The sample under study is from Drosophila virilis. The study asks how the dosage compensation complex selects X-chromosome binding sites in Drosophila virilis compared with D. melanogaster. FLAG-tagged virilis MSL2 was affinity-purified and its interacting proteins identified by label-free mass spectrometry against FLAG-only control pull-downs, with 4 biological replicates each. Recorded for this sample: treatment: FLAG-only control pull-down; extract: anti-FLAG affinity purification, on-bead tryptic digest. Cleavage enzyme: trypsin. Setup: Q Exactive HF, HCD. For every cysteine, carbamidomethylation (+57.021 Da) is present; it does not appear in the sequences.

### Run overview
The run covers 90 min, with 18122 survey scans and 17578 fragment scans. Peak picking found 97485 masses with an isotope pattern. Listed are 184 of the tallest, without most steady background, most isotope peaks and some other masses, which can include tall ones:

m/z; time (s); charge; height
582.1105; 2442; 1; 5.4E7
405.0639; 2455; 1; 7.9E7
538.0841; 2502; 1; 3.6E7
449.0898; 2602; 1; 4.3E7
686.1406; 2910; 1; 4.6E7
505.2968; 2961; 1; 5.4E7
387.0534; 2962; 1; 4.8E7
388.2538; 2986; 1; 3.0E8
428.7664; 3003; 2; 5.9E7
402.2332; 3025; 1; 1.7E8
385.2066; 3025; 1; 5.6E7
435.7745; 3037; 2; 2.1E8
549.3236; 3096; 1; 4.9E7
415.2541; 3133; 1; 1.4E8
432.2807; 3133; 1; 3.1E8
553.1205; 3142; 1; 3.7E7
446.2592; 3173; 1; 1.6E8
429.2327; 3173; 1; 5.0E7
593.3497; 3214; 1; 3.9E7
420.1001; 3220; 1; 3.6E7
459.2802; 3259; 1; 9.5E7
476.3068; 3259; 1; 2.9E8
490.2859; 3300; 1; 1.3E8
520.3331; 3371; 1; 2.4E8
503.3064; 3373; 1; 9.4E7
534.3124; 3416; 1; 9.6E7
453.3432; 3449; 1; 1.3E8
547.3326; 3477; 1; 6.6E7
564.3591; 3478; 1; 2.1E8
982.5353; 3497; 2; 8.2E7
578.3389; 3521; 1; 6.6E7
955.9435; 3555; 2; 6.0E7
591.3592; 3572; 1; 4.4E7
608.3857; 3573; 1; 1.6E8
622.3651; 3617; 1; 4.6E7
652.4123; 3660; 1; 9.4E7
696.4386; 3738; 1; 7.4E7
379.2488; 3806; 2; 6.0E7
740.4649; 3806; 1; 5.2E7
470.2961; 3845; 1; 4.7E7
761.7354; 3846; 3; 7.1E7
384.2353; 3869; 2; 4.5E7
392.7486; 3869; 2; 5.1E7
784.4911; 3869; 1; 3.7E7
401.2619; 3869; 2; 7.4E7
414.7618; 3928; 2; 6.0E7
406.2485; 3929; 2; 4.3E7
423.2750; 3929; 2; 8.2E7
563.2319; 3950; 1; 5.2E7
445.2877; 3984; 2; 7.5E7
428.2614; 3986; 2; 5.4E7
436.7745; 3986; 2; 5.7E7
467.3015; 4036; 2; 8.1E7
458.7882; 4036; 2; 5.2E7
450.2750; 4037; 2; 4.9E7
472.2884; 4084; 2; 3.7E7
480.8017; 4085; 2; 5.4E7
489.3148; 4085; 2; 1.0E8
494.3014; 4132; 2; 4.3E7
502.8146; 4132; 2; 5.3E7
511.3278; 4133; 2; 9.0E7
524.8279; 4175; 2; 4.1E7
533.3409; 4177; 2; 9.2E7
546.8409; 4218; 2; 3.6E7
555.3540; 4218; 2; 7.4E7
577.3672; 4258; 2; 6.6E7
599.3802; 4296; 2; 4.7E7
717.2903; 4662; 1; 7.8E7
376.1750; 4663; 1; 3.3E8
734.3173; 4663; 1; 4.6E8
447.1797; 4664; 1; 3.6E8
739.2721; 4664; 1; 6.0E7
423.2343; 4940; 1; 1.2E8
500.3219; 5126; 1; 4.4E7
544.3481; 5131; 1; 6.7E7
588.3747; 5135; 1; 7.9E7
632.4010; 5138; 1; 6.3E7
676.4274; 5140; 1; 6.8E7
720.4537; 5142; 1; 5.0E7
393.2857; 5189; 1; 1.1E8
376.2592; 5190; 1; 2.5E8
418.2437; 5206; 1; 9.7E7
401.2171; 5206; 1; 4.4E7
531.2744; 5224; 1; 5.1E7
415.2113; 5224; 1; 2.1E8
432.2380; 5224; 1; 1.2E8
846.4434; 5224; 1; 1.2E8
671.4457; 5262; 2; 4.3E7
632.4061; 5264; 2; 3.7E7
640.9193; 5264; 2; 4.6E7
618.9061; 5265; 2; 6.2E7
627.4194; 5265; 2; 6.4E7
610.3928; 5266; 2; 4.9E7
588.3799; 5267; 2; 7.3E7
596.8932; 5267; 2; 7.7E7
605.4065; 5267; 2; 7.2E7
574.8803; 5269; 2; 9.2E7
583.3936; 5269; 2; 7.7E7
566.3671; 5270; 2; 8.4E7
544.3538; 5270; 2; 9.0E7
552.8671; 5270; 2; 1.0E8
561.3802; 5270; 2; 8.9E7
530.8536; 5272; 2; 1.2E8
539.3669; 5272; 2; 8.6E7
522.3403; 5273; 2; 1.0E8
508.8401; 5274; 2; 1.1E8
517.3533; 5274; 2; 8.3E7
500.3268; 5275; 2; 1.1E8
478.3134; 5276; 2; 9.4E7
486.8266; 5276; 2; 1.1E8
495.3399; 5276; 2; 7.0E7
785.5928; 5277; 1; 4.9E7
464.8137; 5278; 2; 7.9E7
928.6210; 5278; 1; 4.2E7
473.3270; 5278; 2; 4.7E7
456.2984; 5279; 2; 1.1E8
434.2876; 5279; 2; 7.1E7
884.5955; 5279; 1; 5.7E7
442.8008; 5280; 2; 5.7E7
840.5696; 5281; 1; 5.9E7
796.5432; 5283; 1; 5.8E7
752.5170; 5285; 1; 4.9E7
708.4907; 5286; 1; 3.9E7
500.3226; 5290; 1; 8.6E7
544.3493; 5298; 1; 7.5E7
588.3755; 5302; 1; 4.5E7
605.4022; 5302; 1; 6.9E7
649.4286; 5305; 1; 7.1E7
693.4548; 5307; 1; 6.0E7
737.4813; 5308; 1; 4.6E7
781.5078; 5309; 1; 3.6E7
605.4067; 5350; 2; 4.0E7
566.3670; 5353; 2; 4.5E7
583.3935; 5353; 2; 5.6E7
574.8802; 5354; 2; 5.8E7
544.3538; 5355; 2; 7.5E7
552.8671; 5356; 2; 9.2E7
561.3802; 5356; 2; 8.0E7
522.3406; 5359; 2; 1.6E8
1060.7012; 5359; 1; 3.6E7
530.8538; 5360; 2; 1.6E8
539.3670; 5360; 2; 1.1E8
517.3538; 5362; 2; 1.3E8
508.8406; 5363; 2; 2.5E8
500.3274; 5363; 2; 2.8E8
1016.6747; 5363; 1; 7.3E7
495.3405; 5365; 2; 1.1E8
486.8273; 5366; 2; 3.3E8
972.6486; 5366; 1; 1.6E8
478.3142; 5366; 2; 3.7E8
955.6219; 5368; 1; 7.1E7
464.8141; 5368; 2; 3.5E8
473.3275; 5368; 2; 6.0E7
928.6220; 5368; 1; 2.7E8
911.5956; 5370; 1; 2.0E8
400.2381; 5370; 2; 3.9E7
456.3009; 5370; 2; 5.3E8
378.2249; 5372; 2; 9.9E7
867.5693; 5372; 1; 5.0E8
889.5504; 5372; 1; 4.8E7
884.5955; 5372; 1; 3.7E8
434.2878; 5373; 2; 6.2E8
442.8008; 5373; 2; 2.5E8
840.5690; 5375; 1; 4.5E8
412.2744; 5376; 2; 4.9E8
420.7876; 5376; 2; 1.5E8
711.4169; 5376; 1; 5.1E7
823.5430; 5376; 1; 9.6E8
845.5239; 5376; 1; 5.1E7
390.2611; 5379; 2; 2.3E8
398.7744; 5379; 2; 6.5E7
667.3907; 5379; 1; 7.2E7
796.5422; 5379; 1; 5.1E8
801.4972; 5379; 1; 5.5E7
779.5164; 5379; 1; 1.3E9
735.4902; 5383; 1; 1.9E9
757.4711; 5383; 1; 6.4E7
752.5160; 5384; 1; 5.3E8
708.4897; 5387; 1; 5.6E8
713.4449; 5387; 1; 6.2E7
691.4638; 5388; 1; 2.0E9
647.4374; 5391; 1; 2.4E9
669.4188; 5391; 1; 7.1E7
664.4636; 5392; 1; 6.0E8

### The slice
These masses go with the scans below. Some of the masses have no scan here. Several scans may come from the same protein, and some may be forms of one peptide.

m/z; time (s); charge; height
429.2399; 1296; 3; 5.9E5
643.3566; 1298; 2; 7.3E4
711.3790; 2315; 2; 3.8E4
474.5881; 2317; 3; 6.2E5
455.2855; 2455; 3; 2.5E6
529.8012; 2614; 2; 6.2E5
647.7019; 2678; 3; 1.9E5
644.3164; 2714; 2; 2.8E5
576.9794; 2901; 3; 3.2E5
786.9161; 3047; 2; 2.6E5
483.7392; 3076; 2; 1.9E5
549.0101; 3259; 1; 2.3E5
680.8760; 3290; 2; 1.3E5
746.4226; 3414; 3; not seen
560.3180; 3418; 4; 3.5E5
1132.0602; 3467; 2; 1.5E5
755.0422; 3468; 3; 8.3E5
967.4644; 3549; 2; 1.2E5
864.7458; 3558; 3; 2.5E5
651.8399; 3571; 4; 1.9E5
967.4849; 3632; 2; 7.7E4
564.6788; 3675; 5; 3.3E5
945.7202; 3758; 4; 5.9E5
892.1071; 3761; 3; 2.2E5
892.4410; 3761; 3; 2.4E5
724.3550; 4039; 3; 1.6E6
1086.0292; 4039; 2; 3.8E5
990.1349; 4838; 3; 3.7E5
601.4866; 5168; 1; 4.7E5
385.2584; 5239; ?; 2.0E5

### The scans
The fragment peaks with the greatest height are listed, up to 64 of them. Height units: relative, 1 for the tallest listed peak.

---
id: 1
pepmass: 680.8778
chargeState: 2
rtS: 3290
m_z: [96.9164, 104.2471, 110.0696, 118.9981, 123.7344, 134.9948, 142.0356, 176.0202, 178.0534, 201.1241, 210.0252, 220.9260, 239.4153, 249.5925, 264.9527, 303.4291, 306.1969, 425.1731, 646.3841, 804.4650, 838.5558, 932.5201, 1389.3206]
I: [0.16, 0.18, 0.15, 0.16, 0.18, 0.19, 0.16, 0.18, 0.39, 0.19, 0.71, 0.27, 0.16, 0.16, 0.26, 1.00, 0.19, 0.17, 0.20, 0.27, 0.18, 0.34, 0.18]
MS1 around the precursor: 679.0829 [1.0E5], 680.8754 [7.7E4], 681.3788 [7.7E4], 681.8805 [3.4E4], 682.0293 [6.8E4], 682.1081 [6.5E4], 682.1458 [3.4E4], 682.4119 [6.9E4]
Top hit: LSVEQSAVGLTTR
P(correct): 90%
Peak identities:
* 201.12 = b(2)
* 646.38 = y(6)
* 804.47 = y(8)
* 932.52 = y(9)

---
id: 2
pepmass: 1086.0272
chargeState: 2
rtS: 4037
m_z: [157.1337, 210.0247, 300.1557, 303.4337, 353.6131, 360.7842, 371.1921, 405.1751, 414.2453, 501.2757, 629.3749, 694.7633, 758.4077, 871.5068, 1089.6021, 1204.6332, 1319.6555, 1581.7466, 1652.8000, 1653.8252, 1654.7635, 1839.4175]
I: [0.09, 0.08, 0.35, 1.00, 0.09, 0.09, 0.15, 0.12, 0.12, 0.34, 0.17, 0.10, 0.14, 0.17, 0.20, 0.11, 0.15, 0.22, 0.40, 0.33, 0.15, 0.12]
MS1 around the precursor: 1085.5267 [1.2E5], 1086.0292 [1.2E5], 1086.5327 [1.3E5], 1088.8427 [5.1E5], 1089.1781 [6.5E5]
Top hit: ALDAFADFDDFALEKSPAAR via the M+1 peak
P(correct): 99%
Peak identities:
* 157.13 = a(2)
* 300.16 = b(3)
* 371.19 = b(4)
* 405.18 = int(DAFA)
* 414.25 = y(4)
* 501.28 = y(5)
* 629.37 = y(6)
* 758.41 = y(7)
* 871.51 = y(8)
* 1089.60 = y(10)
* 1204.63 = y(11)
* 1319.66 = y(12)
* 1581.75 = y(14)
* 1652.80 = y(15)

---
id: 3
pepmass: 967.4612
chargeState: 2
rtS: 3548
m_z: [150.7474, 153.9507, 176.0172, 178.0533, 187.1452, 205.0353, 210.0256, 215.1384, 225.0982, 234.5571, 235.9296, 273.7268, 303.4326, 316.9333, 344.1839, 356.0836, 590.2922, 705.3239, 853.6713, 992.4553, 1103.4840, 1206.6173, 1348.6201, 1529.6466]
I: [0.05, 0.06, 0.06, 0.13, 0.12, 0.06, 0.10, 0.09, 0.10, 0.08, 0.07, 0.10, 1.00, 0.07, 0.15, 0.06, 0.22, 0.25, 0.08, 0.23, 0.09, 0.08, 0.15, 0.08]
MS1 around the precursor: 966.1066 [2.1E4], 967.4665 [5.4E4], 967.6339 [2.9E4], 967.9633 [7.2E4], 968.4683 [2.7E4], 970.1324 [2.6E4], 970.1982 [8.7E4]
Top hit: TLEIEVEQGMVDGQETR
P(correct): 90%
Peak identities:
* 187.15 = a(2)
* 215.14 = b(2)
* 344.18 = b(3)
* 590.29 = y(5)
* 705.32 = y(6)
* 992.46 = y(9)
* 1103.48 = y(10)-NH3
* 1348.62 = y(12)

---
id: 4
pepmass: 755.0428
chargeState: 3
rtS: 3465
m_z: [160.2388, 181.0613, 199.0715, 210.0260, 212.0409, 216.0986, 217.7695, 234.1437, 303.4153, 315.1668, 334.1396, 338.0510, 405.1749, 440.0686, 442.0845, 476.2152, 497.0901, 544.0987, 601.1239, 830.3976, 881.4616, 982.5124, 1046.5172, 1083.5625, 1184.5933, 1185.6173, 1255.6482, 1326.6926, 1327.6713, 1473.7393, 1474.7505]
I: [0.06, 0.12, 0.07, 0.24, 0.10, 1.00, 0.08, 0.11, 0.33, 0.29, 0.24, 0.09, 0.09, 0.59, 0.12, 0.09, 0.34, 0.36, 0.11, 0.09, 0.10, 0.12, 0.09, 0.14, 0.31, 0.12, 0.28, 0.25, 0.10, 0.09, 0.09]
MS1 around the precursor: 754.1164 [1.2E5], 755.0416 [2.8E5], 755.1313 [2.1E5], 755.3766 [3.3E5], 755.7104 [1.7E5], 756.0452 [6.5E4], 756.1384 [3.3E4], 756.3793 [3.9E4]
Top hit: SQVAAFDAFAATTTTTTTKDSK
P(correct): 99%
Peak identities:
* 199.07 = b(2)-NH3
* 216.10 = b(2)
* 234.14 = y(2)
* 315.17 = b(3)
* 334.14 = int(AFD)
* 405.17 = int(AAFD)
* 830.40 = y(16)²⁺
* 881.46 = y(8)
* 982.51 = y(9)
* 1083.56 = y(10)
* 1184.59 = y(11)
* 1255.65 = y(12)
* 1326.69 = y(13)
* 1473.74 = y(14)
* 1474.75 = y(14) isotope

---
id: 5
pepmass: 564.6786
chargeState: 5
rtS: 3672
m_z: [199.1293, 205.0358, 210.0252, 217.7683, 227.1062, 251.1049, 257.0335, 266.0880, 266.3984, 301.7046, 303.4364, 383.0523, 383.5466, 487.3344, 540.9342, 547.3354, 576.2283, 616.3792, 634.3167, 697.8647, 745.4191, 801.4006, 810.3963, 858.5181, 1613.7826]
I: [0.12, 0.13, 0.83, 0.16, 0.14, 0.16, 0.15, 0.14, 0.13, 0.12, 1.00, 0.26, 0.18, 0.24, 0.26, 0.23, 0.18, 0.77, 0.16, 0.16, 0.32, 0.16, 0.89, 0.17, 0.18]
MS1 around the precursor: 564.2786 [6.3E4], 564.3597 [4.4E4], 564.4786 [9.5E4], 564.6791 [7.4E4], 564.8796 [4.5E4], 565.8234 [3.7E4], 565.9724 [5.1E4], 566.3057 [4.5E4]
Top hit: ATDKFAADYSKPESFDADLEEALKR via the M+2 peak
P(correct): 90%
Peak identities:
* 487.33 = y(4)
* 576.23 = int(PESFD)
* 616.38 = y(5)
* 634.32 = b(6)
* 745.42 = y(6)
* 801.40 = y(21)³⁺
* 810.40 = y(14)²⁺
* 858.52 = y(7)

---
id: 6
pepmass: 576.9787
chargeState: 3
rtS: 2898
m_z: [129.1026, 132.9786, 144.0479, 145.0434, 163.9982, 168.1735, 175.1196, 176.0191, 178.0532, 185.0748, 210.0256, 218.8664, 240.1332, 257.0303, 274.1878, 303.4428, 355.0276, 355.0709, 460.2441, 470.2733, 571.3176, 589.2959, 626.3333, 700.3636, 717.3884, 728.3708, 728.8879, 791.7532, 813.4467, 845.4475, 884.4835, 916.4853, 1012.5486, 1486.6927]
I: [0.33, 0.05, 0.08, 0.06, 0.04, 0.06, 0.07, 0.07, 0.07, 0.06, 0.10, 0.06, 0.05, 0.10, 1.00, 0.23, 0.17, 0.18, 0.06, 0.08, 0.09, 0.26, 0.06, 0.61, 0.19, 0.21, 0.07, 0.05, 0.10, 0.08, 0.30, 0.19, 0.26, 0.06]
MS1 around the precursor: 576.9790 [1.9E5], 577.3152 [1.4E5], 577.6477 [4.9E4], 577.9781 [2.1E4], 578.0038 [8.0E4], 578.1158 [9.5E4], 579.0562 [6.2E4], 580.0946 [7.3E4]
Top hit: RALETEIAQKEADVR
P(correct): 99%
Peak identities:
* 175.12 = y(1)
* 274.19 = y(2)
* 470.27 = b(4)
* 571.32 = b(5)
* 589.30 = y(5)
* 626.33 = b(11)-H2O²⁺
* 700.36 = b(6)
* 717.39 = y(6)
* 728.37 = b(13)²⁺
* 813.45 = b(7)
* 845.45 = y(7)
* 884.48 = b(8)
* 916.49 = y(8)
* 1012.55 = b(9)

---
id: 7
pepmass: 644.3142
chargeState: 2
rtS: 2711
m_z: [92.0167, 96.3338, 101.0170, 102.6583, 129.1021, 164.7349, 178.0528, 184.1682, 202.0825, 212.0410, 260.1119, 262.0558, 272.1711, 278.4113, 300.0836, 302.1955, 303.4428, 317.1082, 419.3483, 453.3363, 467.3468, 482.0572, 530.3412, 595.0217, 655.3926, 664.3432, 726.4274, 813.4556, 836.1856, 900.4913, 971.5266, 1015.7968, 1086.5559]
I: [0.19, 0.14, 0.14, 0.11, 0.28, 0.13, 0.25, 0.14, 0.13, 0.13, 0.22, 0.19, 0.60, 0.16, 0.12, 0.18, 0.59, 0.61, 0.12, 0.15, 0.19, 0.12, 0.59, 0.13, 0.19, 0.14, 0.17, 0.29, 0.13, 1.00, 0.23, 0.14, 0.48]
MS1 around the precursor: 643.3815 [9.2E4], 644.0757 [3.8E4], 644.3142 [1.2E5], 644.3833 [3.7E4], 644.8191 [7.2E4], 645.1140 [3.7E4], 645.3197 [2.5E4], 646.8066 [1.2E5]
Top hit: SNDASSANVAVPR
P(correct): 90%
Peak identities:
* 202.08 = b(2)
* 272.17 = y(2)
* 300.08 = b(3)-NH3
* 317.11 = b(3)
* 655.39 = y(6)
* 726.43 = y(7)
* 813.46 = y(8)
* 900.49 = y(9)
* 971.53 = y(10)
* 1086.56 = y(11)

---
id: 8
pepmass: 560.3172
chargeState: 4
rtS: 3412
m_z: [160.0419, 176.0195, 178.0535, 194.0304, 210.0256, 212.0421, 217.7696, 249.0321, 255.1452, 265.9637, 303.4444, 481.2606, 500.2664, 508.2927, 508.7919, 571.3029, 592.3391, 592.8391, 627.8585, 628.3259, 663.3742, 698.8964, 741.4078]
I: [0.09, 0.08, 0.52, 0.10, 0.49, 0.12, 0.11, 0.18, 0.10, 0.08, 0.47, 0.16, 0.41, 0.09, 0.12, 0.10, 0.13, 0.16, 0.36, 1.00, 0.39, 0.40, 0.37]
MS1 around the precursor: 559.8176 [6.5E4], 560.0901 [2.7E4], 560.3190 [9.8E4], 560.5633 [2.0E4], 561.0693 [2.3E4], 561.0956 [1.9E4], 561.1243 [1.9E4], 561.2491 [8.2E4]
Top hit: KAPKPAMPPPPAAAAVIGAPMPR via the M+2 peak
P(correct): 90%
Peak identities:
* 255.15 = y(2)-NH3
* 500.27 = y(4)
* 508.29 = b(10)²⁺
* 508.79 = b(10)²⁺ isotope
* 571.30 = y(5)
* 592.34 = b(12)²⁺
* 592.84 = b(12)²⁺ isotope
* 627.86 = b(13)²⁺
* 628.33 = y(6)
* 663.37 = b(14)²⁺
* 698.90 = b(15)²⁺
* 741.41 = y(7)

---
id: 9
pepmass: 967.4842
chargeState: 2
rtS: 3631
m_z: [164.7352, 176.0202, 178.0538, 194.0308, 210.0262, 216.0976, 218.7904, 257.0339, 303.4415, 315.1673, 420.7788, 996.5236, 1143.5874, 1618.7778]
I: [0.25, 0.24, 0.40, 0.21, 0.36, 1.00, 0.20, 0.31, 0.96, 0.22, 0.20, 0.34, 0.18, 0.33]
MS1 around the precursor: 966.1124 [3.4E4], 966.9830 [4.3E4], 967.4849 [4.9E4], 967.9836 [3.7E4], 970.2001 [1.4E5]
Top hit: SQVAAFDAFAATTTTTTTK via the M+1 peak
P(correct): 60%
Peak identities:
* 216.10 = b(2)
* 315.17 = b(3)
* 996.52 = y(10)
* 1143.59 = y(11)
* 1618.78 = y(16)

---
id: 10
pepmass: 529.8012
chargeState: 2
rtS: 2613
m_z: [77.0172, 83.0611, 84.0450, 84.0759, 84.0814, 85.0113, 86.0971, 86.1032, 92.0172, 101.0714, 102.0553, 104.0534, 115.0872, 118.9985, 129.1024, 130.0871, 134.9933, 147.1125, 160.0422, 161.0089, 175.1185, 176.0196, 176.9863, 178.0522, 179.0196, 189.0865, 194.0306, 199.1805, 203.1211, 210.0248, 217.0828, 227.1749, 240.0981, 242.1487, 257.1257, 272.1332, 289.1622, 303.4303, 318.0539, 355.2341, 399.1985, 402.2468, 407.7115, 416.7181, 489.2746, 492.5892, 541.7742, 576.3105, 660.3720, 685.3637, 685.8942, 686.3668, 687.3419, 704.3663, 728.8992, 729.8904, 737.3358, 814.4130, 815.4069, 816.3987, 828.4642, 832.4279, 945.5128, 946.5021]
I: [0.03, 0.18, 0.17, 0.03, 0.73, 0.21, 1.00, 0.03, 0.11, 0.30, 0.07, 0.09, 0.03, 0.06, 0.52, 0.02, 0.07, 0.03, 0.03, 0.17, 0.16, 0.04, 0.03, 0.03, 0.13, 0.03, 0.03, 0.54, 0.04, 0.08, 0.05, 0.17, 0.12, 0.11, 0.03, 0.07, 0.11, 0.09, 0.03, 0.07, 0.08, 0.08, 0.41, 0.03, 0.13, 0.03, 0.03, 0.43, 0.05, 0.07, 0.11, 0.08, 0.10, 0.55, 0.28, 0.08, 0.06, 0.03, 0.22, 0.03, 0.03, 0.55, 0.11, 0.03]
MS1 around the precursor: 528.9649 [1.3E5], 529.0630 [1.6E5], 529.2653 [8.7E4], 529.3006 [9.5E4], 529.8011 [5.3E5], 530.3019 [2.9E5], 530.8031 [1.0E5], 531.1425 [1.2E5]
Top hit: ILQQSSINR
P(correct): 99%
Peak identities:
* 84.05 = imm. Q-NH3
* 86.10 = imm. L/I
* 101.07 = imm. Q
* 175.12 = y(1)
* 199.18 = a(2)
* 227.17 = b(2)
* 242.15 = int(LQ)
* 257.13 = int(QQ)
* 272.13 = y(2)-NH3
* 289.16 = y(2)
* 355.23 = b(3)
* 402.25 = y(3)
* 407.71 = y(7)-H2O²⁺
* 416.72 = y(7)²⁺
* 489.27 = y(4)
* 576.31 = y(5)
* 687.34 = y(6)-NH3
* 704.37 = y(6)
* 814.41 = y(7)-H2O
* 815.41 = y(7)-NH3
* 832.43 = y(7)
* 945.51 = y(8)

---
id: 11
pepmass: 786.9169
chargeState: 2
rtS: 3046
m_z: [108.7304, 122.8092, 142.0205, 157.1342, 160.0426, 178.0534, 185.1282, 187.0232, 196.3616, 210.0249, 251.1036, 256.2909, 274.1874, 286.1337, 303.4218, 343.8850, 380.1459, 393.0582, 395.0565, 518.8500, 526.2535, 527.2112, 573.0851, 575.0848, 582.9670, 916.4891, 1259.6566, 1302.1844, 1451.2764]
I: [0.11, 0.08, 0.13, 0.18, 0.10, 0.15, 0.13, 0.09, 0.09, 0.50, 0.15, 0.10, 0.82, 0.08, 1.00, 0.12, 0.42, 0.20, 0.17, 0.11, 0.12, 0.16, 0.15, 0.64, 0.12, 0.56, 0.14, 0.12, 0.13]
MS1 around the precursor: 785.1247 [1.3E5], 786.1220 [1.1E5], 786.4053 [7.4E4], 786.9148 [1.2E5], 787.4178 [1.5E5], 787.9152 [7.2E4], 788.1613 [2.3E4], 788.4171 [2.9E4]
Top hit: ALETEIAQKEADVR
P(correct): 80%
Peak identities:
* 157.13 = a(2)
* 185.13 = b(2)
* 274.19 = y(2)
* 526.25 = b(5)-H2O
* 916.49 = y(8)
* 1259.66 = y(11)

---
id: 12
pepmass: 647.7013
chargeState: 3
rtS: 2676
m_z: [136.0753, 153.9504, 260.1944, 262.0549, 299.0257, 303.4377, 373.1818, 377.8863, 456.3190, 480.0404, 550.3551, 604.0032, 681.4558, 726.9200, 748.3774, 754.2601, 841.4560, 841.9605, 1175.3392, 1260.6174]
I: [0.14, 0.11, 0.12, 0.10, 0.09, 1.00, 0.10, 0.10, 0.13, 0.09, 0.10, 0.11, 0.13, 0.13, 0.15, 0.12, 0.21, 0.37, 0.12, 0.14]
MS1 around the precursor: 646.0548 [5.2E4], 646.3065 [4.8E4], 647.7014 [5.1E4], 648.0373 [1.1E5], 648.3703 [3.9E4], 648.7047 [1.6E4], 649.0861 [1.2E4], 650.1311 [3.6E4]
Top hit: YEERVAAQQGKPKPVKL
P(correct): 80%
Peak identities:
* 136.08 = imm. Y
* 260.19 = y(2)
* 456.32 = y(4)
* 681.46 = y(6)
* 748.38 = b(6)
* 841.46 = b(15)²⁺
* 841.96 = b(15)²⁺ isotope
* 1260.62 = b(11)

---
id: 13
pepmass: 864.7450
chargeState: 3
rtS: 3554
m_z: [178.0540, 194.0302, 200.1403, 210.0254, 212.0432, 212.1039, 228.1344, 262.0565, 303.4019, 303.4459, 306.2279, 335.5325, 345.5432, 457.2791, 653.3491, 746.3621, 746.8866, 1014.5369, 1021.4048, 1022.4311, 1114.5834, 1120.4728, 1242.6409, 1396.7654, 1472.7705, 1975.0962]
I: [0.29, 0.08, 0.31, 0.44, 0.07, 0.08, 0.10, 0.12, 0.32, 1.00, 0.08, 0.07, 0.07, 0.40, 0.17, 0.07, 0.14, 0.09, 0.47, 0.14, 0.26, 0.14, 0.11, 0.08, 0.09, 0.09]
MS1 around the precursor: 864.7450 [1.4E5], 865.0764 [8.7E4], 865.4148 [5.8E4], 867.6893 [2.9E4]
Top hit: NLGPGRFQMIQQTVCDECPNVK via the M+1 peak
P(correct): 90%
Peak identities:
* 200.14 = a(2)
* 212.10 = int(GPG)
* 228.13 = b(2)
* 457.28 = y(4)
* 746.36 = y(6)
* 1021.40 = y(8)
* 1114.58 = b(10)
* 1120.47 = y(9)
* 1242.64 = b(11)

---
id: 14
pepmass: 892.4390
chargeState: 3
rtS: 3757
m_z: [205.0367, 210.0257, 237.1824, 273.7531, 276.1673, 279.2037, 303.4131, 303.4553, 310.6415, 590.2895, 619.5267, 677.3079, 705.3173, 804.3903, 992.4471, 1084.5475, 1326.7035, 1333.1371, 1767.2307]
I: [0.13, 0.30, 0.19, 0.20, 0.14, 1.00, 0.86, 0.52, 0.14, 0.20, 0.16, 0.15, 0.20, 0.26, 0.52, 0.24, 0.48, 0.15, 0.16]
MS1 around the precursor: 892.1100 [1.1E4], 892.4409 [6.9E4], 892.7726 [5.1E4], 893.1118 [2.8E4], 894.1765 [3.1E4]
Top hit: LVNEERTLEIEVEQGMVDGQETR via the M+1 peak
P(correct): 90%
Peak identities:
* 276.17 = y(2)
* 590.29 = y(5)
* 705.32 = y(6)
* 804.39 = y(7)
* 992.45 = y(9)
* 1326.70 = b(11)

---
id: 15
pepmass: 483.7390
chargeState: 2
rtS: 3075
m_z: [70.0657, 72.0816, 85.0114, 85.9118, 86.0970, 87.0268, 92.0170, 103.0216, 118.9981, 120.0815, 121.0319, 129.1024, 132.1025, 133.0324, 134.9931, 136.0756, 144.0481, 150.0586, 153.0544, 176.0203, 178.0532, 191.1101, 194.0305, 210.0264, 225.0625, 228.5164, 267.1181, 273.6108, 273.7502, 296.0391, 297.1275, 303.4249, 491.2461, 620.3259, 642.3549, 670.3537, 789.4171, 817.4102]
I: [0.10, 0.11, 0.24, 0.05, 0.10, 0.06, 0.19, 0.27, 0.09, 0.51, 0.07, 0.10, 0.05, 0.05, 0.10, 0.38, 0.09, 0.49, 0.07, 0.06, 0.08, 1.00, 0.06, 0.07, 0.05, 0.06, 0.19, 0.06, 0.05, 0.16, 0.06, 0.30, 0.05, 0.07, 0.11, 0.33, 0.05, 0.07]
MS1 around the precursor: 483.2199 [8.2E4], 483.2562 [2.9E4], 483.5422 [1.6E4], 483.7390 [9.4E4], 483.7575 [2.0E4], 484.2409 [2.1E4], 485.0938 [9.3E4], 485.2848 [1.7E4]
Top hit: LRPSSEFM
P(correct): 80%
Peak identities:
* 70.07 = imm. P
* 86.10 = imm. L/I
* 120.08 = imm. F
* 150.06 = y(1)
* 297.13 = y(2)
* 642.35 = a(6)
* 670.35 = b(6)
* 817.41 = b(7)

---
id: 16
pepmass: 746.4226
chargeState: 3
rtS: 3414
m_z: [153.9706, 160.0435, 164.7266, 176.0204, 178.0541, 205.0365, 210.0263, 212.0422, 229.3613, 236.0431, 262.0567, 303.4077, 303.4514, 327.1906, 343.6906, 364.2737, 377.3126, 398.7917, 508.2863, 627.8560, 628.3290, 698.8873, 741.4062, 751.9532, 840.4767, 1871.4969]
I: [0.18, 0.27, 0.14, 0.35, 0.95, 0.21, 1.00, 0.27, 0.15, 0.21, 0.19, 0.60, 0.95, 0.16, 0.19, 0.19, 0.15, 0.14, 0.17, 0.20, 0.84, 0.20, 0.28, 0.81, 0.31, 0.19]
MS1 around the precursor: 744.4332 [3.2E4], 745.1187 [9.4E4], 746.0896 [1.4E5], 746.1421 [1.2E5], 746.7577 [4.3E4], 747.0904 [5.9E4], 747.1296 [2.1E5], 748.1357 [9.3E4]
Top hit: KAPKPAMPPPPAAAAVIGAPMPR via the M+1 peak
P(correct): 60%
Peak identities:
* 508.29 = b(10)²⁺
* 627.86 = b(13)²⁺
* 628.33 = y(6)
* 698.89 = b(15)²⁺
* 741.41 = y(7)
* 840.48 = y(8)

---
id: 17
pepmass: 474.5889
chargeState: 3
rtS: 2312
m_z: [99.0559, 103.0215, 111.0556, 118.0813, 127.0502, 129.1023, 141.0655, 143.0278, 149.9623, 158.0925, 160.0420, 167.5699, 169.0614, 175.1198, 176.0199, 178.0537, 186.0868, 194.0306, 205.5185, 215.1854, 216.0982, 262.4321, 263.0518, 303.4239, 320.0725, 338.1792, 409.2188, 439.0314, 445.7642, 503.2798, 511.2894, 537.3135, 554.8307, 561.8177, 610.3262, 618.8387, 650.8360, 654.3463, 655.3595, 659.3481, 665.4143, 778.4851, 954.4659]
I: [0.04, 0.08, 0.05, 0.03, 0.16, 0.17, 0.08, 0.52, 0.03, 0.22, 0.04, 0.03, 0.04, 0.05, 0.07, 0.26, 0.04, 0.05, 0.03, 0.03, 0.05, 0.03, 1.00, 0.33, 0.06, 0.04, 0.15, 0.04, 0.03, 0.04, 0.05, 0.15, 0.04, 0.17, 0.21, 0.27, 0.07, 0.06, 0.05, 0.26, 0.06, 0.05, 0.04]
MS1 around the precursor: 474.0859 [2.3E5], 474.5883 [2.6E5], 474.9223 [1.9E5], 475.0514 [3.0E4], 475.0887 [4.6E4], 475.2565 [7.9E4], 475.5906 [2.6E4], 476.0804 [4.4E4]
Top hit: NANTNEIKKAYR
P(correct): 99%
Peak identities:
* 158.09 = a(2)
* 169.06 = b(2)-NH3
* 175.12 = y(1)
* 186.09 = b(2)
* 338.18 = y(2)
* 409.22 = y(3)
* 445.76 = y(7)-NH3²⁺
* 511.29 = y(8)²⁺
* 537.31 = y(4)
* 561.82 = y(9)²⁺
* 610.33 = y(10)-NH3²⁺
* 618.84 = y(10)²⁺
* 654.35 = y(11)²⁺
* 665.41 = y(5)
* 778.49 = y(6)

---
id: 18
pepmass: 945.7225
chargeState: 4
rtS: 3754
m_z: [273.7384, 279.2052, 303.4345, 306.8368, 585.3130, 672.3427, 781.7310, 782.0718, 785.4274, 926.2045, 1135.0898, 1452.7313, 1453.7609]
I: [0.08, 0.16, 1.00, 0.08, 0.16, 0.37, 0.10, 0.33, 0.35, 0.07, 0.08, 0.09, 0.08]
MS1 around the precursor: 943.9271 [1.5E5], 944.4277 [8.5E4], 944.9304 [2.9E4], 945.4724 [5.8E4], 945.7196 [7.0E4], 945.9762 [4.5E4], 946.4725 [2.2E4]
Top hit: STAITPEPGKDDFGSDPFAALHAPTGQGQVLSPNAQR via the M+2 peak
P(correct): 60%
Peak identities:
* 585.31 = y(5)
* 672.34 = y(6)
* 785.43 = y(7)
* 1452.73 = y(14)

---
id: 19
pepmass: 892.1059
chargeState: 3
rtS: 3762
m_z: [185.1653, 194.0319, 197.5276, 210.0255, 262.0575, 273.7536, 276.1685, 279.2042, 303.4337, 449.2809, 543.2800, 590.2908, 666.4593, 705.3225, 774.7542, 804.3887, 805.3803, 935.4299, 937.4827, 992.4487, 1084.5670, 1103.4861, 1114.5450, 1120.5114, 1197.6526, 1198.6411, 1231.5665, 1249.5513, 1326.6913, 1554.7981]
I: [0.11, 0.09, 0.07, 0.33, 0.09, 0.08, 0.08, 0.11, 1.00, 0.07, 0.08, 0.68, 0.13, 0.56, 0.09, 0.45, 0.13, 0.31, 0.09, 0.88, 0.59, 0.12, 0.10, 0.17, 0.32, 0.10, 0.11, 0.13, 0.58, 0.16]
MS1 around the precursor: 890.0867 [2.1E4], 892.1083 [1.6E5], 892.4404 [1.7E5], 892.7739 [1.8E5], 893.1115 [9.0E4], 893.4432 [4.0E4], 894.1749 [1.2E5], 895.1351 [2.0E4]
Compared with scan 3, this peptide measures about 740.39 Da heavier. The peaks in common include scan 3's y(5), y(6) and y(9). Moved by the same mass: that scan's b(3) to 1084.57 (b(9) here).
Top hit: LVNEERTLEIEVEQGMVDGQETR
P(correct): 99%
Peak identities:
* 185.17 = a(2)
* 276.17 = y(2)
* 590.29 = y(5)
* 705.32 = y(6)
* 804.39 = y(7)
* 935.43 = y(8)
* 992.45 = y(9)
* 1084.57 = b(9)
* 1103.49 = y(10)-NH3
* 1120.51 = y(10)
* 1197.65 = b(10)
* 1249.55 = y(11)
* 1326.69 = b(11)
* 1554.80 = b(13)

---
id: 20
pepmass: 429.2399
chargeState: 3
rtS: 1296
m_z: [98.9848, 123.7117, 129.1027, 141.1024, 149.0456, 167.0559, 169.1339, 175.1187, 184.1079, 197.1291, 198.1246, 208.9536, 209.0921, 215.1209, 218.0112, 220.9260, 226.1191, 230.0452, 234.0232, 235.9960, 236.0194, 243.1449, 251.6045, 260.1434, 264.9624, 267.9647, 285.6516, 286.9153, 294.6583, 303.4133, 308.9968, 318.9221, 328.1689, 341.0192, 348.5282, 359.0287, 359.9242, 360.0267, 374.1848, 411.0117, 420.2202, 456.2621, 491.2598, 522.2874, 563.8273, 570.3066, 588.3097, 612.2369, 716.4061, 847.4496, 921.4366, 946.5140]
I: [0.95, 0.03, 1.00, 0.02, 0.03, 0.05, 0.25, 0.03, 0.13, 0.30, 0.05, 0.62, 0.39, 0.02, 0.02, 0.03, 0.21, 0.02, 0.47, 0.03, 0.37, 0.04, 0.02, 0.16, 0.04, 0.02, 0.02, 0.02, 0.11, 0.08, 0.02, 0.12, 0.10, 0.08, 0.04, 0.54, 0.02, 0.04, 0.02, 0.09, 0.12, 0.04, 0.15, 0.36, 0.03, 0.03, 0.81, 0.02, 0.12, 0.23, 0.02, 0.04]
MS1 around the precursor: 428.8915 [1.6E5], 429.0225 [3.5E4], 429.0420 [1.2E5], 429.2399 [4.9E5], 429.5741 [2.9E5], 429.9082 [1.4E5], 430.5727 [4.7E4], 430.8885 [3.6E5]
Top hit: NKPVMKPASGTR
P(correct): 99%
Peak identities:
* 175.12 = y(1)
* 226.12 = b(2)-NH3
* 243.14 = b(2)
* 294.66 = y(6)²⁺
* 328.17 = int(PVM)
* 348.53 = y(10)³⁺
* 420.22 = y(4)
* 456.26 = int(KPVM)
* 491.26 = y(5)
* 522.29 = y(10)²⁺
* 570.31 = b(5)
* 588.31 = y(6)
* 716.41 = y(7)
* 847.45 = y(8)
* 946.51 = y(9)

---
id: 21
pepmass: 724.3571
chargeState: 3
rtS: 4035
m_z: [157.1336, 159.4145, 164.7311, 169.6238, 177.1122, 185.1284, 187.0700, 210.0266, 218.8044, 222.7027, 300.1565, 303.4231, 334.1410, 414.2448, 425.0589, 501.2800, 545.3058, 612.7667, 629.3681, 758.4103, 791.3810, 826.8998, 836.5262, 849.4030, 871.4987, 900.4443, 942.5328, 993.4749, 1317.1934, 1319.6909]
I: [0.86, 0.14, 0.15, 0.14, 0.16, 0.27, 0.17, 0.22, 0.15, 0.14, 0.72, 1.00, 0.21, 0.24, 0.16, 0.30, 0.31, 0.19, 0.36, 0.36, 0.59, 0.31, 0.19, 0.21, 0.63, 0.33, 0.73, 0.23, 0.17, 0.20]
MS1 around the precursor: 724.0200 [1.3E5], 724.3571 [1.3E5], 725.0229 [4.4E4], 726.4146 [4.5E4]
Top hit: ALDAFADFDDFALEKSPAAR via the M+1 peak
P(correct): 99%
Peak identities:
* 157.13 = a(2)
* 185.13 = b(2)
* 187.07 = int(DA)
* 300.16 = b(3)
* 334.14 = int(DAF)
* 414.24 = y(4)
* 501.28 = y(5)
* 545.31 = y(10)²⁺
* 629.37 = y(6)
* 758.41 = y(7)
* 791.38 = y(14)²⁺
* 826.90 = y(15)²⁺
* 871.50 = y(8)
* 900.44 = y(16)²⁺
* 942.53 = y(9)
* 993.47 = y(18)²⁺

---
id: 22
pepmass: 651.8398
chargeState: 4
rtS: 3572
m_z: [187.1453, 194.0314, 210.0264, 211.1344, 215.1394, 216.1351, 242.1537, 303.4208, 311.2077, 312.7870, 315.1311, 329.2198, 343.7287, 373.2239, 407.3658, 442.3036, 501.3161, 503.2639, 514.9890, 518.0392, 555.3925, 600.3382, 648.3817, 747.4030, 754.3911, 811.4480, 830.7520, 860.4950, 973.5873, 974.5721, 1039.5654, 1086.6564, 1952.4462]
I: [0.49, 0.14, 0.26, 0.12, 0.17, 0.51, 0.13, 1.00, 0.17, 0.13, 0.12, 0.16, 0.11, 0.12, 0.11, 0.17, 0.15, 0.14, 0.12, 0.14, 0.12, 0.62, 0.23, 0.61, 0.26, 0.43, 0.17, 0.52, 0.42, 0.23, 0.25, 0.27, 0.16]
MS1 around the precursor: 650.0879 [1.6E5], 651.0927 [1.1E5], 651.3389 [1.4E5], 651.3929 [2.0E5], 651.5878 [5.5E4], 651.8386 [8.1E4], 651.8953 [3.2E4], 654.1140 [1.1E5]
Top hit: ITLQLTHSEAPGDAQDLYFKTPR via the M+3 peak
P(correct): 90%
Peak identities:
* 187.15 = a(2)
* 215.14 = b(2)
* 242.15 = y(4)-H2O²⁺
* 315.13 = int(DAQ)
* 373.22 = y(3)
* 501.32 = y(4)
* 503.26 = y(13)³⁺
* 648.38 = y(5)
* 754.39 = y(13)²⁺
* 811.45 = y(6)
* 1039.57 = y(8)

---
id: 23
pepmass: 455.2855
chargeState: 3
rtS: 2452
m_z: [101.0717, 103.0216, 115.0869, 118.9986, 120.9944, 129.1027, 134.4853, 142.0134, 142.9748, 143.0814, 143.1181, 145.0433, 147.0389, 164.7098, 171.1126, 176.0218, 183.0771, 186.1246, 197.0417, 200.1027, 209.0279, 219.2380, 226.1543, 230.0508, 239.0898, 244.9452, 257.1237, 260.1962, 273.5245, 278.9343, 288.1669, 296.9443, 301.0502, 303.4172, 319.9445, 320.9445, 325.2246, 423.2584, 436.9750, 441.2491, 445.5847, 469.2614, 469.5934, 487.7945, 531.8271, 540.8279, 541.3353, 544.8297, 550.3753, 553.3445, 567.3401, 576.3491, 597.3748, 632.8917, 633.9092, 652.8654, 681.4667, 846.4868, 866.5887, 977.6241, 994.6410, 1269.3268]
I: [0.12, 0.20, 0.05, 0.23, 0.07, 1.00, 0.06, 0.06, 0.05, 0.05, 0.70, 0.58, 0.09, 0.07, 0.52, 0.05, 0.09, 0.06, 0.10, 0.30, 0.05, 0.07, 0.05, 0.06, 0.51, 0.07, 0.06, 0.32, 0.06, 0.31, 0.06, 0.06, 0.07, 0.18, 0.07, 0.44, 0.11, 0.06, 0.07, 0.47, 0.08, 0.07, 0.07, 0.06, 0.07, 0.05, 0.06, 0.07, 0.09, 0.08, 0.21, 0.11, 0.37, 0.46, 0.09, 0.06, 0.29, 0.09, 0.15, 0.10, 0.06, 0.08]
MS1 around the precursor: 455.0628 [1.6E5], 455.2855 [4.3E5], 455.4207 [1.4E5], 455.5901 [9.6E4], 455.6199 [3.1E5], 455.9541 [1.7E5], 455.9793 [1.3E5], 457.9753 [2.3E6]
Top hit: VAAQQGKPKPVKL
P(correct): 99%
Peak identities:
* 101.07 = imm. Q
* 143.12 = a(2)
* 171.11 = b(2)
* 260.20 = y(2)
* 325.22 = int(KPV)
* 550.38 = int(PKPVK)
* 553.34 = y(10)-NH3²⁺
* 597.37 = y(11)²⁺
* 632.89 = y(12)²⁺
* 681.47 = y(6)
* 866.59 = y(8)
* 977.62 = y(9)-NH3
* 994.64 = y(9)

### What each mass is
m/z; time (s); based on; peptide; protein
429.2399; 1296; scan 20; NKPVMKPASGTR; J domain-containing protein (B4LTL8)
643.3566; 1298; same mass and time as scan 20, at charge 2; NKPVMKPASGTR; J domain-containing protein (B4LTL8)
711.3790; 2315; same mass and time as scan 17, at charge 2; NANTNEIKKAYR; J domain-containing protein (B4LTL8)
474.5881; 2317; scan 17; NANTNEIKKAYR; J domain-containing protein (B4LTL8)
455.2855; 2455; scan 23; VAAQQGKPKPVKL; 60S ribosomal protein L29 (B4LMF9)
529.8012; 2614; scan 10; ILQQSSINR; J domain-containing protein (B4LTL8)
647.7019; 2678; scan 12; YEERVAAQQGKPKPVKL (uncertain); 60S ribosomal protein L29 (B4LMF9), if the peptide is right
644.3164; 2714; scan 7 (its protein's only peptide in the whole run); SNDASSANVAVPR; [histone H3]-trimethyl-L-lysine(4) demethylase (B4LR76) (rests on one peptide)
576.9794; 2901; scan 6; RALETEIAQKEADVR; Uncharacterized protein, isoform B (B4LN51)
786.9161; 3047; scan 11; ALETEIAQKEADVR (uncertain); Uncharacterized protein, isoform B (B4LN51), if the peptide is right
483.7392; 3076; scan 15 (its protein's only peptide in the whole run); LRPSSEFM (uncertain); Guanylate kinase-associated protein mars (B4MCM0), if the peptide is right (rests on one peptide)
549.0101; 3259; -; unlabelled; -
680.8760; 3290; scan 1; LSVEQSAVGLTTR; Uncharacterized protein, isoform A (B4M4D2)
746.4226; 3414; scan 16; KAPKPAMPPPPAAAAVIGAPMPR via the M+1 peak (uncertain); Uncharacterized protein, isoform B (B4LN51), if the peptide is right
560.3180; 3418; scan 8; KAPKPAMPPPPAAAAVIGAPMPR via the M+2 peak; Uncharacterized protein, isoform B (B4LN51)
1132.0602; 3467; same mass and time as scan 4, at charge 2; SQVAAFDAFAATTTTTTTKDSK; Uncharacterized protein, isoform B (B4LN51)
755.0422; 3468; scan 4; SQVAAFDAFAATTTTTTTKDSK; Uncharacterized protein, isoform B (B4LN51)
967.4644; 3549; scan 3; TLEIEVEQGMVDGQETR; J domain-containing protein (B4LTL8)
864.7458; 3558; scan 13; NLGPGRFQMIQQTVCDECPNVK via the M+1 peak; J domain-containing protein (B4LTL8)
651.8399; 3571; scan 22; ITLQLTHSEAPGDAQDLYFKTPR via the M+3 peak; Uncharacterized protein, isoform A (B4M4D2)
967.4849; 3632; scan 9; SQVAAFDAFAATTTTTTTK via the M+1 peak (uncertain); Uncharacterized protein, isoform B (B4LN51), if the peptide is right
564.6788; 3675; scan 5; ATDKFAADYSKPESFDADLEEALKR via the M+2 peak; Uncharacterized protein, isoform B (B4LN51)
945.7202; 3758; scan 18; STAITPEPGKDDFGSDPFAALHAPTGQGQVLSPNAQR via the M+2 peak (uncertain); Uncharacterized protein, isoform B (B4LN51), if the peptide is right
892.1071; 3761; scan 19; LVNEERTLEIEVEQGMVDGQETR; J domain-containing protein (B4LTL8)
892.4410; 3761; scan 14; LVNEERTLEIEVEQGMVDGQETR via the M+1 peak; J domain-containing protein (B4LTL8)
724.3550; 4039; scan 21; ALDAFADFDDFALEKSPAAR via the M+1 peak; Uncharacterized protein, isoform B (B4LN51)
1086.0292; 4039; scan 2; ALDAFADFDDFALEKSPAAR via the M+1 peak; Uncharacterized protein, isoform B (B4LN51)
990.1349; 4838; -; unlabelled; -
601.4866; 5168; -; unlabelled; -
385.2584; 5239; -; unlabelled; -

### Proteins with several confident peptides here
- Scans 1 and 22: 2 peptides of Uncharacterized protein, isoform A (Dvir\GJ10260, B4M4D2). These scans cover residues 831-843 and 1024-1046 of its 3727 residues.
- Scans 2, 4, 5, 6, 8 and 21: 5 peptides of Uncharacterized protein, isoform B (Dvir\GJ21083, B4LN51). These scans cover residues 216-238, 440-454, 1067-1086, 1126-1147 and 1222-1246 of its 1251 residues. Scans 9, 11, 16 and 18 may belong here too.
- Scans 3, 10, 13, 14, 17, 19 and 20: 6 peptides of J domain-containing protein (Dvir\GJ17778, B4LTL8). These scans cover residues 35-46, 156-167, 179-223 and 342-350 of its 355 residues.